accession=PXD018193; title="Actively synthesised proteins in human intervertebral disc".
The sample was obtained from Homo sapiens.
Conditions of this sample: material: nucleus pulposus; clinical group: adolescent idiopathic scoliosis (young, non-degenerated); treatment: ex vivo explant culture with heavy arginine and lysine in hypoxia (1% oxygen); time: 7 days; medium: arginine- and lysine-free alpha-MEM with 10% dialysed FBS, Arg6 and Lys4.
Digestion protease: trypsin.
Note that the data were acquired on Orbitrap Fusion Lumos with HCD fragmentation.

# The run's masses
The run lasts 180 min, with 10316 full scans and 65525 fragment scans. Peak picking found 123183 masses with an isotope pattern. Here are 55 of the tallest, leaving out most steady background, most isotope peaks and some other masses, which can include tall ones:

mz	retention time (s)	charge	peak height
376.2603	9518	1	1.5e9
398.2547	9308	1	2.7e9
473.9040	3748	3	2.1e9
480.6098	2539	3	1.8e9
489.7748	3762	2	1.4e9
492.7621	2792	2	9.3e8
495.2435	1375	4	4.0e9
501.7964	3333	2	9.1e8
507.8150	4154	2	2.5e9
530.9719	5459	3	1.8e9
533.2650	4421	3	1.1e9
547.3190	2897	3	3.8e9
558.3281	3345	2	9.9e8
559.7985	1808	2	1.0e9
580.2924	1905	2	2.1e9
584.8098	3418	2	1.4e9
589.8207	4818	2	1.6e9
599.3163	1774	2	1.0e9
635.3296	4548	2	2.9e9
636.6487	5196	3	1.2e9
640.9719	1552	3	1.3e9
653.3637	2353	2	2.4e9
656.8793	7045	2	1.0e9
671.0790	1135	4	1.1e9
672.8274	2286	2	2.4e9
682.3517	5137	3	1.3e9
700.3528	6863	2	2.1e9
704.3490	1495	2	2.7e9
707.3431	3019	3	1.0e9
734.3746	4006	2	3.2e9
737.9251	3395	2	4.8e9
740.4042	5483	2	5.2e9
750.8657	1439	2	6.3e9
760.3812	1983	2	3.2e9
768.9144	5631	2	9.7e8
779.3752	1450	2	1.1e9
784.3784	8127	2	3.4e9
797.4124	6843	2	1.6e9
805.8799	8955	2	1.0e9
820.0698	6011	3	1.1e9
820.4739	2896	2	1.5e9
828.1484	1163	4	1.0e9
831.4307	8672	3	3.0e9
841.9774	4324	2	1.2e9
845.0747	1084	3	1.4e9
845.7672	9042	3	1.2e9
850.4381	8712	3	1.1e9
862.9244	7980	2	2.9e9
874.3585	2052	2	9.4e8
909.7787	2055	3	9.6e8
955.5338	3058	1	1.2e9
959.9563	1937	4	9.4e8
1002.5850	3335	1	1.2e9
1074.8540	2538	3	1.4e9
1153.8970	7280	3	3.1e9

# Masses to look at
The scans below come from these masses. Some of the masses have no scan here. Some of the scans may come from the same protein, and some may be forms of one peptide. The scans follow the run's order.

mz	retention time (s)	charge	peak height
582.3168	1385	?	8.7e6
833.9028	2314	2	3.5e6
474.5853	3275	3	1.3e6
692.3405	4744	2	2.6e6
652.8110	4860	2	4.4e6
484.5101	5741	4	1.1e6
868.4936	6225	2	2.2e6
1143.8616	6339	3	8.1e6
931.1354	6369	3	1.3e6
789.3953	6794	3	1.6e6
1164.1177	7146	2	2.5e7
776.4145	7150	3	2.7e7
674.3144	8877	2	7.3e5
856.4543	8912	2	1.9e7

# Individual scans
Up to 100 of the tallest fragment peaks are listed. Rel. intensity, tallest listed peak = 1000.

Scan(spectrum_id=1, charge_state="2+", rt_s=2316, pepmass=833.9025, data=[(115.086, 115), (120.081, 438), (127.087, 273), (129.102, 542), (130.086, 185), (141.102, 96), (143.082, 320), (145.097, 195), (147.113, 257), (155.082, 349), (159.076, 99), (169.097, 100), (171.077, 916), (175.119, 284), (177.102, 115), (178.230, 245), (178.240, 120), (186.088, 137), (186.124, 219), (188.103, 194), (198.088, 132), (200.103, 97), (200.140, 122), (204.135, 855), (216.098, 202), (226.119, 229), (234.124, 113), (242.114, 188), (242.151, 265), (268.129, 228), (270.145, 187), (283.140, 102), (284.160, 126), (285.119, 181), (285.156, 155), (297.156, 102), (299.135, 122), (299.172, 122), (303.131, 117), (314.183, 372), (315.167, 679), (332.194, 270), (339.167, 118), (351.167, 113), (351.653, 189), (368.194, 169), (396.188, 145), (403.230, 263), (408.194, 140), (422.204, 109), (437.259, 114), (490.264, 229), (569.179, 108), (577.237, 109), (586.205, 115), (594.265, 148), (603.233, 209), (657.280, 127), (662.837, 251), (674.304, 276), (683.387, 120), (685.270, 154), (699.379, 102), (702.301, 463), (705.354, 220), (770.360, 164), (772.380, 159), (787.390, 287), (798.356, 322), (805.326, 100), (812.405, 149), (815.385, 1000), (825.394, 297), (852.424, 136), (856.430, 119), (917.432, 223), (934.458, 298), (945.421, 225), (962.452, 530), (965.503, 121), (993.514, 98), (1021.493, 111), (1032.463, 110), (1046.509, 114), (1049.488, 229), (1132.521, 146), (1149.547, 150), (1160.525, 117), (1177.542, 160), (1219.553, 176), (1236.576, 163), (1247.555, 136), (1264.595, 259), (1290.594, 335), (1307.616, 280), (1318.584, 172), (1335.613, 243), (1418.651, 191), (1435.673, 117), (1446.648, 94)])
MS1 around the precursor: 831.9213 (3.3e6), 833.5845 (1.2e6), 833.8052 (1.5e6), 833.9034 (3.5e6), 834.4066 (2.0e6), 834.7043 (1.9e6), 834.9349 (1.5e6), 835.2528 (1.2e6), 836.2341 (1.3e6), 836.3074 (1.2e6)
Candidate sequences: {"(+43.01)-RENC(+57.02)VLFSQSAQGK": 0.85}
Peak assignments: y1 (147.113), y2 (204.135), y3 (332.194), y4 (403.230), y5 (490.264), y7 (705.354), y8 (852.424), y9 (965.503), b4 (603.233), b5 (702.301), b6 (815.385), b7 (962.452), b8 (1049.488), b9 (1177.542), b11 (1335.613), y1-H2O (129.102), y1-NH3 (130.086), y2-H2O (186.124), y3-H2O (314.183), y3-NH3 (315.167), b4-NH3 (586.205), b5-NH3 (685.270), b6-NH3 (798.356), b7-NH3 (945.421), b8-NH3 (1032.463), b9-NH3 (1160.525), b10-NH3 (1247.555), b11-NH3 (1318.584), b12-NH3 (1446.648), a5 (674.304), a6 (787.390), a7 (934.458), a8 (1021.493), a9 (1149.547), a11 (1307.616), precursor-NH3 2+ (825.394), int(SQS-H2O) (285.119), int(SQS) (303.131), Imm-F (120.081)

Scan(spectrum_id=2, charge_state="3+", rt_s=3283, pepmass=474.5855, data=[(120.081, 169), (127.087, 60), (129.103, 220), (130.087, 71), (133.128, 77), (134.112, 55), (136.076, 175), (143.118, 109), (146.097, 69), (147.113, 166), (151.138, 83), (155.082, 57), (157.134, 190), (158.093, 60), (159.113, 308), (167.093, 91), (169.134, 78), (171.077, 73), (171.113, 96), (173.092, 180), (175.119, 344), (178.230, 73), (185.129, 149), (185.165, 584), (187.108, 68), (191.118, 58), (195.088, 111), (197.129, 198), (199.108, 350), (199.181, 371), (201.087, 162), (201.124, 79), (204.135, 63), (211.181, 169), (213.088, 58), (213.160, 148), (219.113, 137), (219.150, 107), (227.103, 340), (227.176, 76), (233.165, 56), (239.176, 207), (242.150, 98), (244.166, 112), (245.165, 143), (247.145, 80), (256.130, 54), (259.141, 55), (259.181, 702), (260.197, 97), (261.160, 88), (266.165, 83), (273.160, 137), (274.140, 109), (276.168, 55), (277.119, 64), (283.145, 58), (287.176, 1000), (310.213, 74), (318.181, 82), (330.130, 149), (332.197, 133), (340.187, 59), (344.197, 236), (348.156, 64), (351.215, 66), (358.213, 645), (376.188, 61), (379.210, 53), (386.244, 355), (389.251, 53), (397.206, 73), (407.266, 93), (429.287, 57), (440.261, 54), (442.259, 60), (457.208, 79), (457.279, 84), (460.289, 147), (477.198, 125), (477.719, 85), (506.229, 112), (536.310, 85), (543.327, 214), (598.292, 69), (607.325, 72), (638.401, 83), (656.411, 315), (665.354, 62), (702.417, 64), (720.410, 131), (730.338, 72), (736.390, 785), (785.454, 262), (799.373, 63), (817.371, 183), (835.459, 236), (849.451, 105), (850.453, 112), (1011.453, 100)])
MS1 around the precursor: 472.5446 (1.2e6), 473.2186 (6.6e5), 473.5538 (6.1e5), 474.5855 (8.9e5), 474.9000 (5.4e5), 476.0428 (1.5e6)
Candidate sequences: {"IIALGHSGFEMDK(+4.03)": 0.90}
Peak assignments: y1 (151.138), y2 (266.165), y3 (397.206), y3 2+ (199.108), y6 (730.338), y7 (817.371), y8 2+ (477.719), y9 (1011.453), y9 2+ (506.229), y11 2+ (598.292), b2 (227.176), y1-H2O (133.128), y1-NH3 (134.112), a2 (199.181), Imm-F (120.081)

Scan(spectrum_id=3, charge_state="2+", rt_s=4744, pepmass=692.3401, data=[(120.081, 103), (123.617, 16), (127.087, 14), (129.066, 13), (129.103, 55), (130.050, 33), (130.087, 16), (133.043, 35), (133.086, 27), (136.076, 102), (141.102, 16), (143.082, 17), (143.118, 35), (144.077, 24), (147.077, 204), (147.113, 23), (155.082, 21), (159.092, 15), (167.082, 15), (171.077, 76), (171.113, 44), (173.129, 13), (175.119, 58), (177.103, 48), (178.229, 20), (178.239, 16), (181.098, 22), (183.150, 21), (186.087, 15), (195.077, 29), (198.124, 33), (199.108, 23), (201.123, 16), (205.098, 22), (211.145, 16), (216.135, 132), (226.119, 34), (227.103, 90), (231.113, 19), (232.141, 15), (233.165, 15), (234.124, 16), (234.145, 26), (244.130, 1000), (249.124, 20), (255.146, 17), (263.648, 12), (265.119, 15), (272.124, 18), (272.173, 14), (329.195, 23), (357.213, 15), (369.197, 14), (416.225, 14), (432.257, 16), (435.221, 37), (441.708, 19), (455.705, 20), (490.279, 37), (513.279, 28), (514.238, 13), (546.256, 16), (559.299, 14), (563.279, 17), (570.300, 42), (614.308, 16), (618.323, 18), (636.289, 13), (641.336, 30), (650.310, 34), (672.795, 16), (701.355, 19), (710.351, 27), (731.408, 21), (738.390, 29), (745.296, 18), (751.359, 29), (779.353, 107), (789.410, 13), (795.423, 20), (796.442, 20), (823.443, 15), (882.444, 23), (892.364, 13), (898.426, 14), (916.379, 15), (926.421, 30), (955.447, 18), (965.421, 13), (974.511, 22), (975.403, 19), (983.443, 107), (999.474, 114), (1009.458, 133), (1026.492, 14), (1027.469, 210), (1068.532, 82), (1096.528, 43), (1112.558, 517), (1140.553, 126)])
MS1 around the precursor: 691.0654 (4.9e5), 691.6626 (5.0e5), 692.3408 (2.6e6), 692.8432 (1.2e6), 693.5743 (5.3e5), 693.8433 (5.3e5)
Candidate sequences: {"(+57.02)-RYIC(+57.02)EFTIPQ": 0.65}
Peak assignments: y1 (147.077), y2 (244.130), y3 (357.213), b3 (490.279), b4 (650.310), b5 (779.353), b6 (926.421), b7 (1027.469), b7 2+ (514.238), b8 (1140.553), y1-H2O (129.066), y1-NH3 (130.050), y2-H2O (226.119), y2-NH3 (227.103), b7-H2O (1009.458), a5 (751.359), a6 (898.426), a7 (999.474), a8 (1112.558), int(IP-CO) (183.150), int(IP) (211.145), int(FT-H2O) (231.113), int(FT) (249.124), Imm-F (120.081), Imm-C(cam) (133.043), Imm-Y (136.076)

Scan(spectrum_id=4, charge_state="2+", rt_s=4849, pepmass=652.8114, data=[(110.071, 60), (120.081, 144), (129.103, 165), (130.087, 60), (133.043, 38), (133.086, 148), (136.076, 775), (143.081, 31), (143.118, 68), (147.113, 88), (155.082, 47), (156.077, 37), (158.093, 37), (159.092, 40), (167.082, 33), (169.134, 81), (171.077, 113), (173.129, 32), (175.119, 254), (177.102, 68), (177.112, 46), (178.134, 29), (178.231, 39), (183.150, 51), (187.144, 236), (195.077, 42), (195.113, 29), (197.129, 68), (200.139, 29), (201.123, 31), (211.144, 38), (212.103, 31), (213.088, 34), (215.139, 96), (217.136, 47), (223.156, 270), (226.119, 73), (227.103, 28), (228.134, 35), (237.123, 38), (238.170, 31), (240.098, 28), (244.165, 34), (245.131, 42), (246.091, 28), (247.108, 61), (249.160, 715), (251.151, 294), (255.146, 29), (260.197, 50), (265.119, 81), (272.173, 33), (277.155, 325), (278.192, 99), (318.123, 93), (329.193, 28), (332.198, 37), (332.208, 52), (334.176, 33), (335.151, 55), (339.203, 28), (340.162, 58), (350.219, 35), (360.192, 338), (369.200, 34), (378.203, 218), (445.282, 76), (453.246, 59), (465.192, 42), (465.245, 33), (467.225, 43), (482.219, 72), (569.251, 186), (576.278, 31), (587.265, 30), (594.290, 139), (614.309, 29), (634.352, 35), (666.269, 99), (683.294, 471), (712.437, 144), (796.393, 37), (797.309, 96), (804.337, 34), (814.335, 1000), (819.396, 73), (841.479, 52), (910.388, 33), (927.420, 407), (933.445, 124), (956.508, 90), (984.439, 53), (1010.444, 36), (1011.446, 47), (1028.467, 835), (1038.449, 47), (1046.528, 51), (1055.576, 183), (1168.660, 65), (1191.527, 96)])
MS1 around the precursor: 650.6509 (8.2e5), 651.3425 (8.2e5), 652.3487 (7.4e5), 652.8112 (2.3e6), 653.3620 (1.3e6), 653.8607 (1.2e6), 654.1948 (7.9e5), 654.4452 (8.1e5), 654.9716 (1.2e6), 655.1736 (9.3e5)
Candidate sequences: {"LYTIMNSFC(+57.02)R": 0.99}
Peak assignments: y1 (175.119), y2 (335.151), y3 (482.219), y4 (569.251), y5 (683.294), y6 (814.335), y7 (927.420), y8 (1028.467), y9 (1191.527), b2 (277.155), b3 (378.203), y1-NH3 (158.093), y2-NH3 (318.123), y3-NH3 (465.192), y5-NH3 (666.269), y6-NH3 (797.309), y7-NH3 (910.388), y8-NH3 (1011.446), y9-H2O 2+ (587.265), b3-H2O (360.192), a2 (249.160), int(TI-CO) (187.144), int(TI-H2O) (197.129), int(TI) (215.139), int(IM-CO) (217.136), int(YT-CO) (237.123), int(IM) (245.131), int(MN) (246.091), int(YT-H2O) (247.108), int(YT) (265.119), Imm-F (120.081), Imm-C(cam) (133.043), Imm-Y (136.076)

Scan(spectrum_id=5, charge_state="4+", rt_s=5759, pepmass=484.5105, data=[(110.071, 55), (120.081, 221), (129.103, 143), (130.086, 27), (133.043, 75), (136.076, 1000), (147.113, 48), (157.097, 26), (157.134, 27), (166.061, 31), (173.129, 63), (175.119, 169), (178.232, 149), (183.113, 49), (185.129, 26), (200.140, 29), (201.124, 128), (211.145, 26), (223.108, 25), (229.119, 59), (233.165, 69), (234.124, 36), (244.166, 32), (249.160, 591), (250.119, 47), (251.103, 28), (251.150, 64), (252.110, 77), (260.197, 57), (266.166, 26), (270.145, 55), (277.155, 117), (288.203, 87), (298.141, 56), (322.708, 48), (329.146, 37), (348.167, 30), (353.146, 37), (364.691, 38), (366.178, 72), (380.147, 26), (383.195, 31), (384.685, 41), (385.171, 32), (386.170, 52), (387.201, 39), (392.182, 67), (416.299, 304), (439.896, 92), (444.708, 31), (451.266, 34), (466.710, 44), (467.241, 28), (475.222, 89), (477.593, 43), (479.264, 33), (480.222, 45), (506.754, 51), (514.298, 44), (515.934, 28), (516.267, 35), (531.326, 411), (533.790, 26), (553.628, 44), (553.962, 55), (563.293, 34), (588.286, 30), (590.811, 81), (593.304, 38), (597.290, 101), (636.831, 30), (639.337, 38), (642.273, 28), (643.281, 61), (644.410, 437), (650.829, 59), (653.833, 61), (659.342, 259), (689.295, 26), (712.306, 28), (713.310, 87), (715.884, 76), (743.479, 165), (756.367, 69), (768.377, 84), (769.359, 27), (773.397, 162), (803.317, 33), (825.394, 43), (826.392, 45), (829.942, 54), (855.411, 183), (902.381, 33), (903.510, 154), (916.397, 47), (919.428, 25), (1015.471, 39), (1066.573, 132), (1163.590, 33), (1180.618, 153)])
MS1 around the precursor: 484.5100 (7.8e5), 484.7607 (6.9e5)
Candidate sequences: {"LYLDIHNYC(+57.02)VLDKLR": 0.99}
Peak assignments: y1 (175.119), y2 (288.203), y3 (416.299), y4 (531.326), y4 2+ (266.166), y5 (644.410), y5 2+ (322.708), y6 (743.479), y7 (903.510), y8 (1066.573), y8 2+ (533.790), y9 (1180.618), y9 2+ (590.811), y10 2+ (659.342), y10 3+ (439.896), y11 2+ (715.884), y11 3+ (477.593), y12 2+ (773.397), y12 3+ (515.934), y12 4+ (387.201), y13 2+ (829.942), y13 3+ (553.628), b2 (277.155), y3-NH3 2+ (200.140), y4-NH3 (514.298), y9-NH3 (1163.590), y10-NH3 2+ (650.829), a2 (249.160), int(LD-CO) (201.124), int(LD) (229.119), int(IH) (251.150), int(HN) (252.110), int(DIH) (366.178), int(YLD) (392.182), int(LDIH) (479.264), int(DIHN) (480.222), Imm-H (110.071), Imm-C(cam) (133.043), Imm-Y (136.076), y12 3+ 13C (516.267), y13 3+ 13C (553.962)

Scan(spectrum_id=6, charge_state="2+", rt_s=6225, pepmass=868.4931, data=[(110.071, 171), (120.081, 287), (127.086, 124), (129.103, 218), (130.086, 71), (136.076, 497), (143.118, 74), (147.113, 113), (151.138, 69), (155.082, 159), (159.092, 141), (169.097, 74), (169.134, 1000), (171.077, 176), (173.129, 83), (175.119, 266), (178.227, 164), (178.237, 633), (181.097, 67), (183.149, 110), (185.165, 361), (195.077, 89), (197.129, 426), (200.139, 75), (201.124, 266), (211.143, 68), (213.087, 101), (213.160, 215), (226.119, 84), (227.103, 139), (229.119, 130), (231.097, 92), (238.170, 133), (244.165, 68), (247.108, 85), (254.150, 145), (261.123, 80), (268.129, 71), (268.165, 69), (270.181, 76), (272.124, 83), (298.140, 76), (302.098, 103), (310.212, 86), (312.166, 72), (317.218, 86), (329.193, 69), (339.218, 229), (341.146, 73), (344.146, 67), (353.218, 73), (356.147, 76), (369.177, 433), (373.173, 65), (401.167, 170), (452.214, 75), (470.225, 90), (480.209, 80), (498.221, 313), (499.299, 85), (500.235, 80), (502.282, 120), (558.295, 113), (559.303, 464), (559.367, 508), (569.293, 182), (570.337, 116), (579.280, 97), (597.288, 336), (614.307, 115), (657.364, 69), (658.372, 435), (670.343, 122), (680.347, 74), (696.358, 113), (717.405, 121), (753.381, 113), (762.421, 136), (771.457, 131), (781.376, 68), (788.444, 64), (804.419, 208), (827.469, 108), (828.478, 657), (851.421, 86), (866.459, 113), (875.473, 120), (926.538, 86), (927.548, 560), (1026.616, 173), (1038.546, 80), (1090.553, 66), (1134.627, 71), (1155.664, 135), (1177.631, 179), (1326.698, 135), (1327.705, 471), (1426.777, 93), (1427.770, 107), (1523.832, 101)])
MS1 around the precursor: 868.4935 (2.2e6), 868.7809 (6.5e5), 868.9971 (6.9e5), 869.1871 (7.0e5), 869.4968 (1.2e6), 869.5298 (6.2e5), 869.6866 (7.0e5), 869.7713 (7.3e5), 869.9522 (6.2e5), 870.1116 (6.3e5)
Candidate sequences: {"VLPVGDEVVGIVGYTSK(+4.03)": 0.99}
Peak assignments: y1 (151.138), y2 (238.170), y3 (339.218), y4 (502.282), y5 (559.303), y6 (658.372), y7 (771.457), y8 (828.478), y9 (927.548), y10 (1026.616), y11 (1155.664), y13 (1327.705), y14 (1426.777), y15 (1523.832), y15 2+ (762.421), b2 (213.160), b3 (310.212), a2 (185.165), int(PVG) (254.150), int(VGI) (270.181), int(VGD) (272.124), int(GDE) (302.098), int(DEV) (344.146), int(PVGD) (369.177), int(VGDE) (401.167), int(PVGDE) (498.221), int(PVGDEV) (597.288), Imm-Y (136.076), y14 13C (1427.770)

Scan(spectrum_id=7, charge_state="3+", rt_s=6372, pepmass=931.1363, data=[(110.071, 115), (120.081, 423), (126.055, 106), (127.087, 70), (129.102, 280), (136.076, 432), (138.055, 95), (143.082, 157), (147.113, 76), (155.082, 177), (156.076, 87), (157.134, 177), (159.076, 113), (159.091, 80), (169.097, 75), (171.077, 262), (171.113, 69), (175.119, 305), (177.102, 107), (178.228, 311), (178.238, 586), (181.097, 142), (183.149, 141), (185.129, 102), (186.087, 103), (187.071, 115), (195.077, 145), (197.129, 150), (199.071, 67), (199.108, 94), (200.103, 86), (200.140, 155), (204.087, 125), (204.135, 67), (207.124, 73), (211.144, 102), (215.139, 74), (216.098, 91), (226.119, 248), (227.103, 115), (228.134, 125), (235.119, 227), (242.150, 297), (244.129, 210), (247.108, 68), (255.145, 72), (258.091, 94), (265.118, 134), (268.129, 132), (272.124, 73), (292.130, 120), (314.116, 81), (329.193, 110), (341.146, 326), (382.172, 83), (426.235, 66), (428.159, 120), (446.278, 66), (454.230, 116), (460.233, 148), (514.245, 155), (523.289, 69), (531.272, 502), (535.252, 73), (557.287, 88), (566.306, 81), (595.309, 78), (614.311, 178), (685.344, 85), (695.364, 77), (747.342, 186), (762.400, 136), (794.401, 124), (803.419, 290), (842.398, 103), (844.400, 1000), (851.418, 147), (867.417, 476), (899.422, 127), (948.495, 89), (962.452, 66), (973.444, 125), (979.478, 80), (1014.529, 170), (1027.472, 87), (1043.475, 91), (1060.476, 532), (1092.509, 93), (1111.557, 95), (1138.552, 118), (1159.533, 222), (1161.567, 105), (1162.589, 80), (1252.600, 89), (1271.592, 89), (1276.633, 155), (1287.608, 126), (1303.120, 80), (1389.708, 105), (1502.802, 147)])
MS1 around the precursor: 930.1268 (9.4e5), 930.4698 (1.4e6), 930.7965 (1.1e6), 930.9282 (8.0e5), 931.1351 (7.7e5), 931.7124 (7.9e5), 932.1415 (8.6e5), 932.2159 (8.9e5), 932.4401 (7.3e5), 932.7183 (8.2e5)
Candidate sequences: {"ALSQEITRDFN(+0.98)LLQVSEPSEPC(+57.02)VR isolated at M+2": 0.85}
Peak assignments: y1 (175.119), y4 (531.272), y6 (747.342), y7 (844.400), y8 (973.444), y9 (1060.476), y10 (1159.533), y11 (1287.608), y22 2+ (1303.120), b2 (185.129), b9 (1014.529), b10 (1161.567), b11 (1276.633), b12 (1389.708), b12 2+ (695.364), b13 (1502.802), y4-NH3 (514.245), a2 (157.134), Imm-F (120.081)

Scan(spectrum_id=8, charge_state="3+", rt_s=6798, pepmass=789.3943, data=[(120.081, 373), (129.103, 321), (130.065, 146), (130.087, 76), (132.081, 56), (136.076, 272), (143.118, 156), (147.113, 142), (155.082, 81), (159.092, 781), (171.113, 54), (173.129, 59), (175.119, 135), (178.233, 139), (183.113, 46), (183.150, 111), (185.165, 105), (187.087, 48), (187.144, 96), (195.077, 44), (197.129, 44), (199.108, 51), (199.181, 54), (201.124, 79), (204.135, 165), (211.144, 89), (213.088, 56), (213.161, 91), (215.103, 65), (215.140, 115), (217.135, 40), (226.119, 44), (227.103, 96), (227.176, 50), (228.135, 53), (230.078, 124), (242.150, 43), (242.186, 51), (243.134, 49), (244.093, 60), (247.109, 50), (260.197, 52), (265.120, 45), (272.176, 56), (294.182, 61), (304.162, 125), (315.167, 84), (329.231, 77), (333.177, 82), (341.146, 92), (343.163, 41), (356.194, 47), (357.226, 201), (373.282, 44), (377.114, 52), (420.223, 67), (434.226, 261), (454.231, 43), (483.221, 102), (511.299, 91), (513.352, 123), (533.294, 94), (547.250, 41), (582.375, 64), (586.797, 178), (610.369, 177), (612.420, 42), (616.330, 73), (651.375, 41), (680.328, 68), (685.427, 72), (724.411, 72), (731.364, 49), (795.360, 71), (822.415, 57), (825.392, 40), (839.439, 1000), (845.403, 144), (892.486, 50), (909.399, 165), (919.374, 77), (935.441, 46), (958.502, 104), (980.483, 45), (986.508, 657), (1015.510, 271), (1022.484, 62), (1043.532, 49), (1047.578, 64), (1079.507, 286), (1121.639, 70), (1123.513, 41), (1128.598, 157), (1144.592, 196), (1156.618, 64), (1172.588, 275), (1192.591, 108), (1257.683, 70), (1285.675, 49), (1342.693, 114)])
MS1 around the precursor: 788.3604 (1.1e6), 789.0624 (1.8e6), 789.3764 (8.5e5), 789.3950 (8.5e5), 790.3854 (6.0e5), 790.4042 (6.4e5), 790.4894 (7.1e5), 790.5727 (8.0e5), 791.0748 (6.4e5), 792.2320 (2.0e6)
Candidate sequences: {"RSLPGVNDFWLGINDM(+15.99)VTEGK isolated at M+2": 0.99}
Peak assignments: y1 (147.113), y2 (204.135), y3 (333.177), y4 (434.226), y5 (533.294), y6 (680.328), y7 (795.360), y8 (909.399), y9 (1022.484), y10 (1079.507), y11 (1192.591), b3 (357.226), b5 (511.299), b6 (610.369), b7 (724.411), b8 (839.439), b8 2+ (420.223), b9 (986.508), b10 (1172.588), b10 2+ (586.797), b11 (1285.675), b12 (1342.693), y1-H2O (129.103), y1-NH3 (130.087), y3-H2O (315.167), y6-CH4SO (616.330), y8-CH4SO (845.403), y10-CH4SO (1015.510), y11-CH4SO (1128.598), b8-NH3 (822.415), a3 (329.231), a6 (582.375), a10 (1144.592), a11 (1257.683), int(LG-CO) (143.118), int(PG) (155.082), int(LG) (171.113), int(SL-CO) (173.129), int(SL-H2O) (183.113), int(LP-CO) (183.150), int(SL) (201.124), int(LP) (211.144), int(IN) (228.135), int(ND) (230.078), int(IND) (343.163), int(NDM(+15.99)) (377.114), int(PGVND) (483.221), Imm-F (120.081), Imm-W (159.092)

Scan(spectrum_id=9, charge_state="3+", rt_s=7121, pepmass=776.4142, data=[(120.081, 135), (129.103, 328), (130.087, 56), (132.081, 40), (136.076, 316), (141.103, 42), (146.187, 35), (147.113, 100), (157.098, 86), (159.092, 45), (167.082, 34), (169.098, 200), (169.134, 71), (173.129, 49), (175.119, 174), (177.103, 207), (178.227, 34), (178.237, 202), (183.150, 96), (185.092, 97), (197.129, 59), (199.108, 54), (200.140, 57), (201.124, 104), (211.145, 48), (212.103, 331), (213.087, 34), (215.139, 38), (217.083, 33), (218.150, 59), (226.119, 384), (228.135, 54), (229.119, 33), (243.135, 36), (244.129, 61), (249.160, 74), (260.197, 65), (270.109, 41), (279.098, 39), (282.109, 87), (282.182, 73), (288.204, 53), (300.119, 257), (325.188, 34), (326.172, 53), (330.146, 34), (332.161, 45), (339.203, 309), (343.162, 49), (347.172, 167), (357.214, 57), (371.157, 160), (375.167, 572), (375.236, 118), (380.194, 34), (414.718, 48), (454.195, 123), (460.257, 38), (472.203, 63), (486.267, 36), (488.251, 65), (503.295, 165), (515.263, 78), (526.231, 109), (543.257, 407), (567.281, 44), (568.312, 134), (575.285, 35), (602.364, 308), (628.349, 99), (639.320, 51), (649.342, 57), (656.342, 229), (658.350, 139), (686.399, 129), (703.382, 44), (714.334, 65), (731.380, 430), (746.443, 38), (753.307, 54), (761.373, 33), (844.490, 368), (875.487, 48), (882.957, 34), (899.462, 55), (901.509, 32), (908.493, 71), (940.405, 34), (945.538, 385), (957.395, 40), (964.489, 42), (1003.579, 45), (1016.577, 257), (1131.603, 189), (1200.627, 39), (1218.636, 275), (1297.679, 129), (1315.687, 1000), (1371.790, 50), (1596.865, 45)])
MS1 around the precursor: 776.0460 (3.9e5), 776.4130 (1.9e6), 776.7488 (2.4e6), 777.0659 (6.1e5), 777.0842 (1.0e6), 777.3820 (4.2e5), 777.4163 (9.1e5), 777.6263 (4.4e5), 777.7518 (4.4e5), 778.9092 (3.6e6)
Candidate sequences: {"(+57.02)-VSLPNYPAIPSDATLEVQSLR": 0.90}
Peak assignments: y1 (175.119), y2 (288.204), y3 (375.236), y4 (503.295), y5 (602.364), y7 (844.490), y8 (945.538), y9 (1016.577), y10 (1131.603), y11 (1218.636), y12 (1315.687), y12 2+ (658.350), y15 (1596.865), b1 (157.098), b2 (244.129), b3 (357.214), b5 (568.312), b6 (731.380), b8 (899.462), y4-NH3 (486.267), y11-H2O (1200.627), y12-H2O (1297.679), y12-H2O 2+ (649.342), b2-H2O (226.119), b3-H2O (339.203), a1 (129.103), a6 (703.382), int(PA-CO) (141.103), int(PS-H2O) (167.082), int(PA) (169.098), int(SL-CO) (173.129), int(LP-CO) (183.150), int(PS) (185.092), int(TL-H2O) (197.129), int(VQ-CO) (200.140), int(SL) (201.124), int(LP) (211.145), int(PN) (212.103), int(TL) (215.139), int(VQ) (228.135), int(EV) (229.119), int(LE) (243.135), int(PSD-H2O) (282.109), int(PAI) (282.182), int(PSD) (300.119), int(LPN) (325.188), int(YPA) (332.161), int(PSDA) (371.157), int(PNY) (375.167), int(PSDAT) (472.203), int(LPNY) (488.251), int(PNYPA) (543.257), int(PNYPAI) (656.342), Imm-Y (136.076)

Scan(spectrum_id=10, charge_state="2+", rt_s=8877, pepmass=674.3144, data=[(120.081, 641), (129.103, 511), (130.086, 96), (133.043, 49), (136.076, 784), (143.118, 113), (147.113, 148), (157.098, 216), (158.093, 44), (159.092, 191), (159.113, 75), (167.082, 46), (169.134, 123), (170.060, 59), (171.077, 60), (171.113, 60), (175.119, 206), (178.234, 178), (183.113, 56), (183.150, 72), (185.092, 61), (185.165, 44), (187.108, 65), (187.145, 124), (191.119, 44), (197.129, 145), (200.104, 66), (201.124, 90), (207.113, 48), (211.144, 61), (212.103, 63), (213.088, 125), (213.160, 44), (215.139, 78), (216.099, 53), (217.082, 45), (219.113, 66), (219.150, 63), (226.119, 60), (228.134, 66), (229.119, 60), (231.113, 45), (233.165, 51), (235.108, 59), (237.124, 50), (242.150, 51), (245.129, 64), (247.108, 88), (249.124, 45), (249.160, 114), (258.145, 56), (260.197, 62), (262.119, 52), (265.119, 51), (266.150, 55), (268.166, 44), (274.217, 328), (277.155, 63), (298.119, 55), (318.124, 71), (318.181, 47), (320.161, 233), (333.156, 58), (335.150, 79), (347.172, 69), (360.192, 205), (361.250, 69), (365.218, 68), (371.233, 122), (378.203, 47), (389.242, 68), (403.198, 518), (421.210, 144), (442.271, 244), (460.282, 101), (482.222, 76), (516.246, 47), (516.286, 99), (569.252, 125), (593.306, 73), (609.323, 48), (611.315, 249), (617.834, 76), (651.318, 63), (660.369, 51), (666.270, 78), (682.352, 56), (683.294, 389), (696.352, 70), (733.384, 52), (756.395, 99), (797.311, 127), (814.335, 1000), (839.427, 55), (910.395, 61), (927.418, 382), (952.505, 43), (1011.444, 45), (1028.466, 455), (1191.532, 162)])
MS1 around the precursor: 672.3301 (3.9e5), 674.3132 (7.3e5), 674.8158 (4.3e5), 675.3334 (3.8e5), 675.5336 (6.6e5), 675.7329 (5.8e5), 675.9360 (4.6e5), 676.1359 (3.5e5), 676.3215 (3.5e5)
Relative to scan 4, the neutral mass is about 43.01 Da heavier. The peaks in common include that scan's y2, y3, y4, y5, y6, y7, y8 and y9. Shifted by that mass: that scan's b2 to 320.161, b3 to 421.210.
Candidate sequences: {"(+43.01)-LYTIMNSFC(+57.02)R": 0.90}
Peak assignments: y1 (175.119), y2 (335.150), y3 (482.222), y4 (569.252), y5 (683.294), y6 (814.335), y7 (927.418), y8 (1028.466), y9 (1191.532), b1 (157.098), b2 (320.161), b3 (421.210), y1-NH3 (158.093), y2-NH3 (318.124), y5-NH3 (666.270), y6-NH3 (797.311), y7-NH3 (910.395), y8-NH3 (1011.444), b3-H2O (403.198), b4-H2O (516.286), a1 (129.103), int(TI-CO) (187.145), int(TI-H2O) (197.129), int(SF-CO) (207.113), int(TI) (215.139), int(SF) (235.108), int(YT-CO) (237.124), int(YT-H2O) (247.108), int(YT) (265.119), int(YTI-H2O) (360.192), int(YTI) (378.203), Imm-F (120.081), Imm-C(cam) (133.043), Imm-Y (136.076)

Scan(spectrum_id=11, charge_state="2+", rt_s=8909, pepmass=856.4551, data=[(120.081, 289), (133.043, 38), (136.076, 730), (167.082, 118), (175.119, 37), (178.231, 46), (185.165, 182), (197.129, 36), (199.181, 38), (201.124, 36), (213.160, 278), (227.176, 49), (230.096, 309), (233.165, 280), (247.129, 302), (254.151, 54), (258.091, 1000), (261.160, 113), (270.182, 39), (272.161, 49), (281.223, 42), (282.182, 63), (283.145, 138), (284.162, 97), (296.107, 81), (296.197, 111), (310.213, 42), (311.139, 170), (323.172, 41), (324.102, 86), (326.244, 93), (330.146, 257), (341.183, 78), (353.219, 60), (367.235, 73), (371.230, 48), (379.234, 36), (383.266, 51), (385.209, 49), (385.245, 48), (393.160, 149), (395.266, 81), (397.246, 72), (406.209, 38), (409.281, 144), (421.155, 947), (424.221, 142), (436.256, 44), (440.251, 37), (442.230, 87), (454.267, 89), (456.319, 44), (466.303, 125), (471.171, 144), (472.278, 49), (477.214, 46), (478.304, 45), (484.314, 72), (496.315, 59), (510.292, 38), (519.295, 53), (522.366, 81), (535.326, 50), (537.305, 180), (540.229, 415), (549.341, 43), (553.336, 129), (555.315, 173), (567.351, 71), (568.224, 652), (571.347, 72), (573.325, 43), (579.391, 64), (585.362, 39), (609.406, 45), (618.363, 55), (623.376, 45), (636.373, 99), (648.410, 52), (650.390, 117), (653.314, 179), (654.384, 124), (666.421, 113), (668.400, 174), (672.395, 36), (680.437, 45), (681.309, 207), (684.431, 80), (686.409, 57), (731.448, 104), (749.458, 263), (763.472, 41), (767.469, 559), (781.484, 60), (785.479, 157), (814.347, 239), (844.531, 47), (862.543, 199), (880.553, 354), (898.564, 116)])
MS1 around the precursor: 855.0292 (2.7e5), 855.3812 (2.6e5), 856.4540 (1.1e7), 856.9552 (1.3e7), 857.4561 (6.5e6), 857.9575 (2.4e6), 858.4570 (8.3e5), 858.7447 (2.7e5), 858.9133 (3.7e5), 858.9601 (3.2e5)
Candidate sequences: {"VLLGTSLTIPC(+57.02)YFID": 0.99}
Peak assignments: y2 (247.129), y6 (814.347), b2 (213.160), b3 (326.244), b4 (383.266), b5 (484.314), b6 (571.347), b7 (684.431), b8 (785.479), b9 (898.564), b5-H2O (466.303), b6-H2O (553.336), b7-H2O (666.421), b8-H2O (767.469), b9-H2O (880.553), a2 (185.165), a5 (456.319), int(LGT-H2O) (254.151), int(LGT) (272.161), int(LLGT) (385.245), int(PC(+57.02)Y) (421.155), int(YFI) (424.221), int(C(+57.02)YF) (471.171), int(PC(+57.02)YF) (568.224), int(PC(+57.02)YFI) (681.309), Imm-F (120.081), Imm-C(cam) (133.043), Imm-Y (136.076)

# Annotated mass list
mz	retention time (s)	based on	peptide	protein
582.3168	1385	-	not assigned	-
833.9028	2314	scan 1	(+43.01)-RENC(+57.02)VLFSQSAQGK	CLEC3A
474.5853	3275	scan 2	IIALGHSGFEMDK(+4.03)	NT5E
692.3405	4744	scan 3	(+57.02)-RYIC(+57.02)EFTIPQ (uncertain)	CLEC3A, if the peptide is right
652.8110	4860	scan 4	LYTIMNSFC(+57.02)R	CYTL1
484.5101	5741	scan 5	LYLDIHNYC(+57.02)VLDKLR	CYTL1
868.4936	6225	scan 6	VLPVGDEVVGIVGYTSK(+4.03)	NT5E
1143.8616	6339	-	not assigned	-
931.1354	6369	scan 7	ALSQEITRDFN(+0.98)LLQVSEPSEPC(+57.02)VR isolated at M+2	CYTL1
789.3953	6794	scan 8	RSLPGVNDFWLGINDM(+15.99)VTEGK isolated at M+2	CLEC3A
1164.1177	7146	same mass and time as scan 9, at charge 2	(+57.02)-VSLPNYPAIPSDATLEVQSLR	ACAN
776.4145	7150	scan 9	(+57.02)-VSLPNYPAIPSDATLEVQSLR	ACAN
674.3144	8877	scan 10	(+43.01)-LYTIMNSFC(+57.02)R	CYTL1
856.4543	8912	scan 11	VLLGTSLTIPC(+57.02)YFID	ACAN

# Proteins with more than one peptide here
- Scans 1 and 8: 2 peptides of C-type lectin domain family 3 member A (CLEC3A, O75596). These scans cover residues 120-140 and 164-177 of its 197 residues. Scan 3 may belong here too.
- Scans 2 and 6: 2 peptides of 5'-nucleotidase (NT5E, P21589). These scans cover residues 163-179 and 215-227 of its 574 residues.
- Scans 4, 5, 7 and 10: 3 peptides of Cytokine-like protein 1 (CYTL1, Q9NRR1). These scans cover residues 33-56, 61-75 and 99-108 of its 136 residues.
- Scans 9 and 11: 2 peptides of Aggrecan core protein (ACAN, P16112). These scans cover residues 41-55 and 104-124 of its 2530 residues.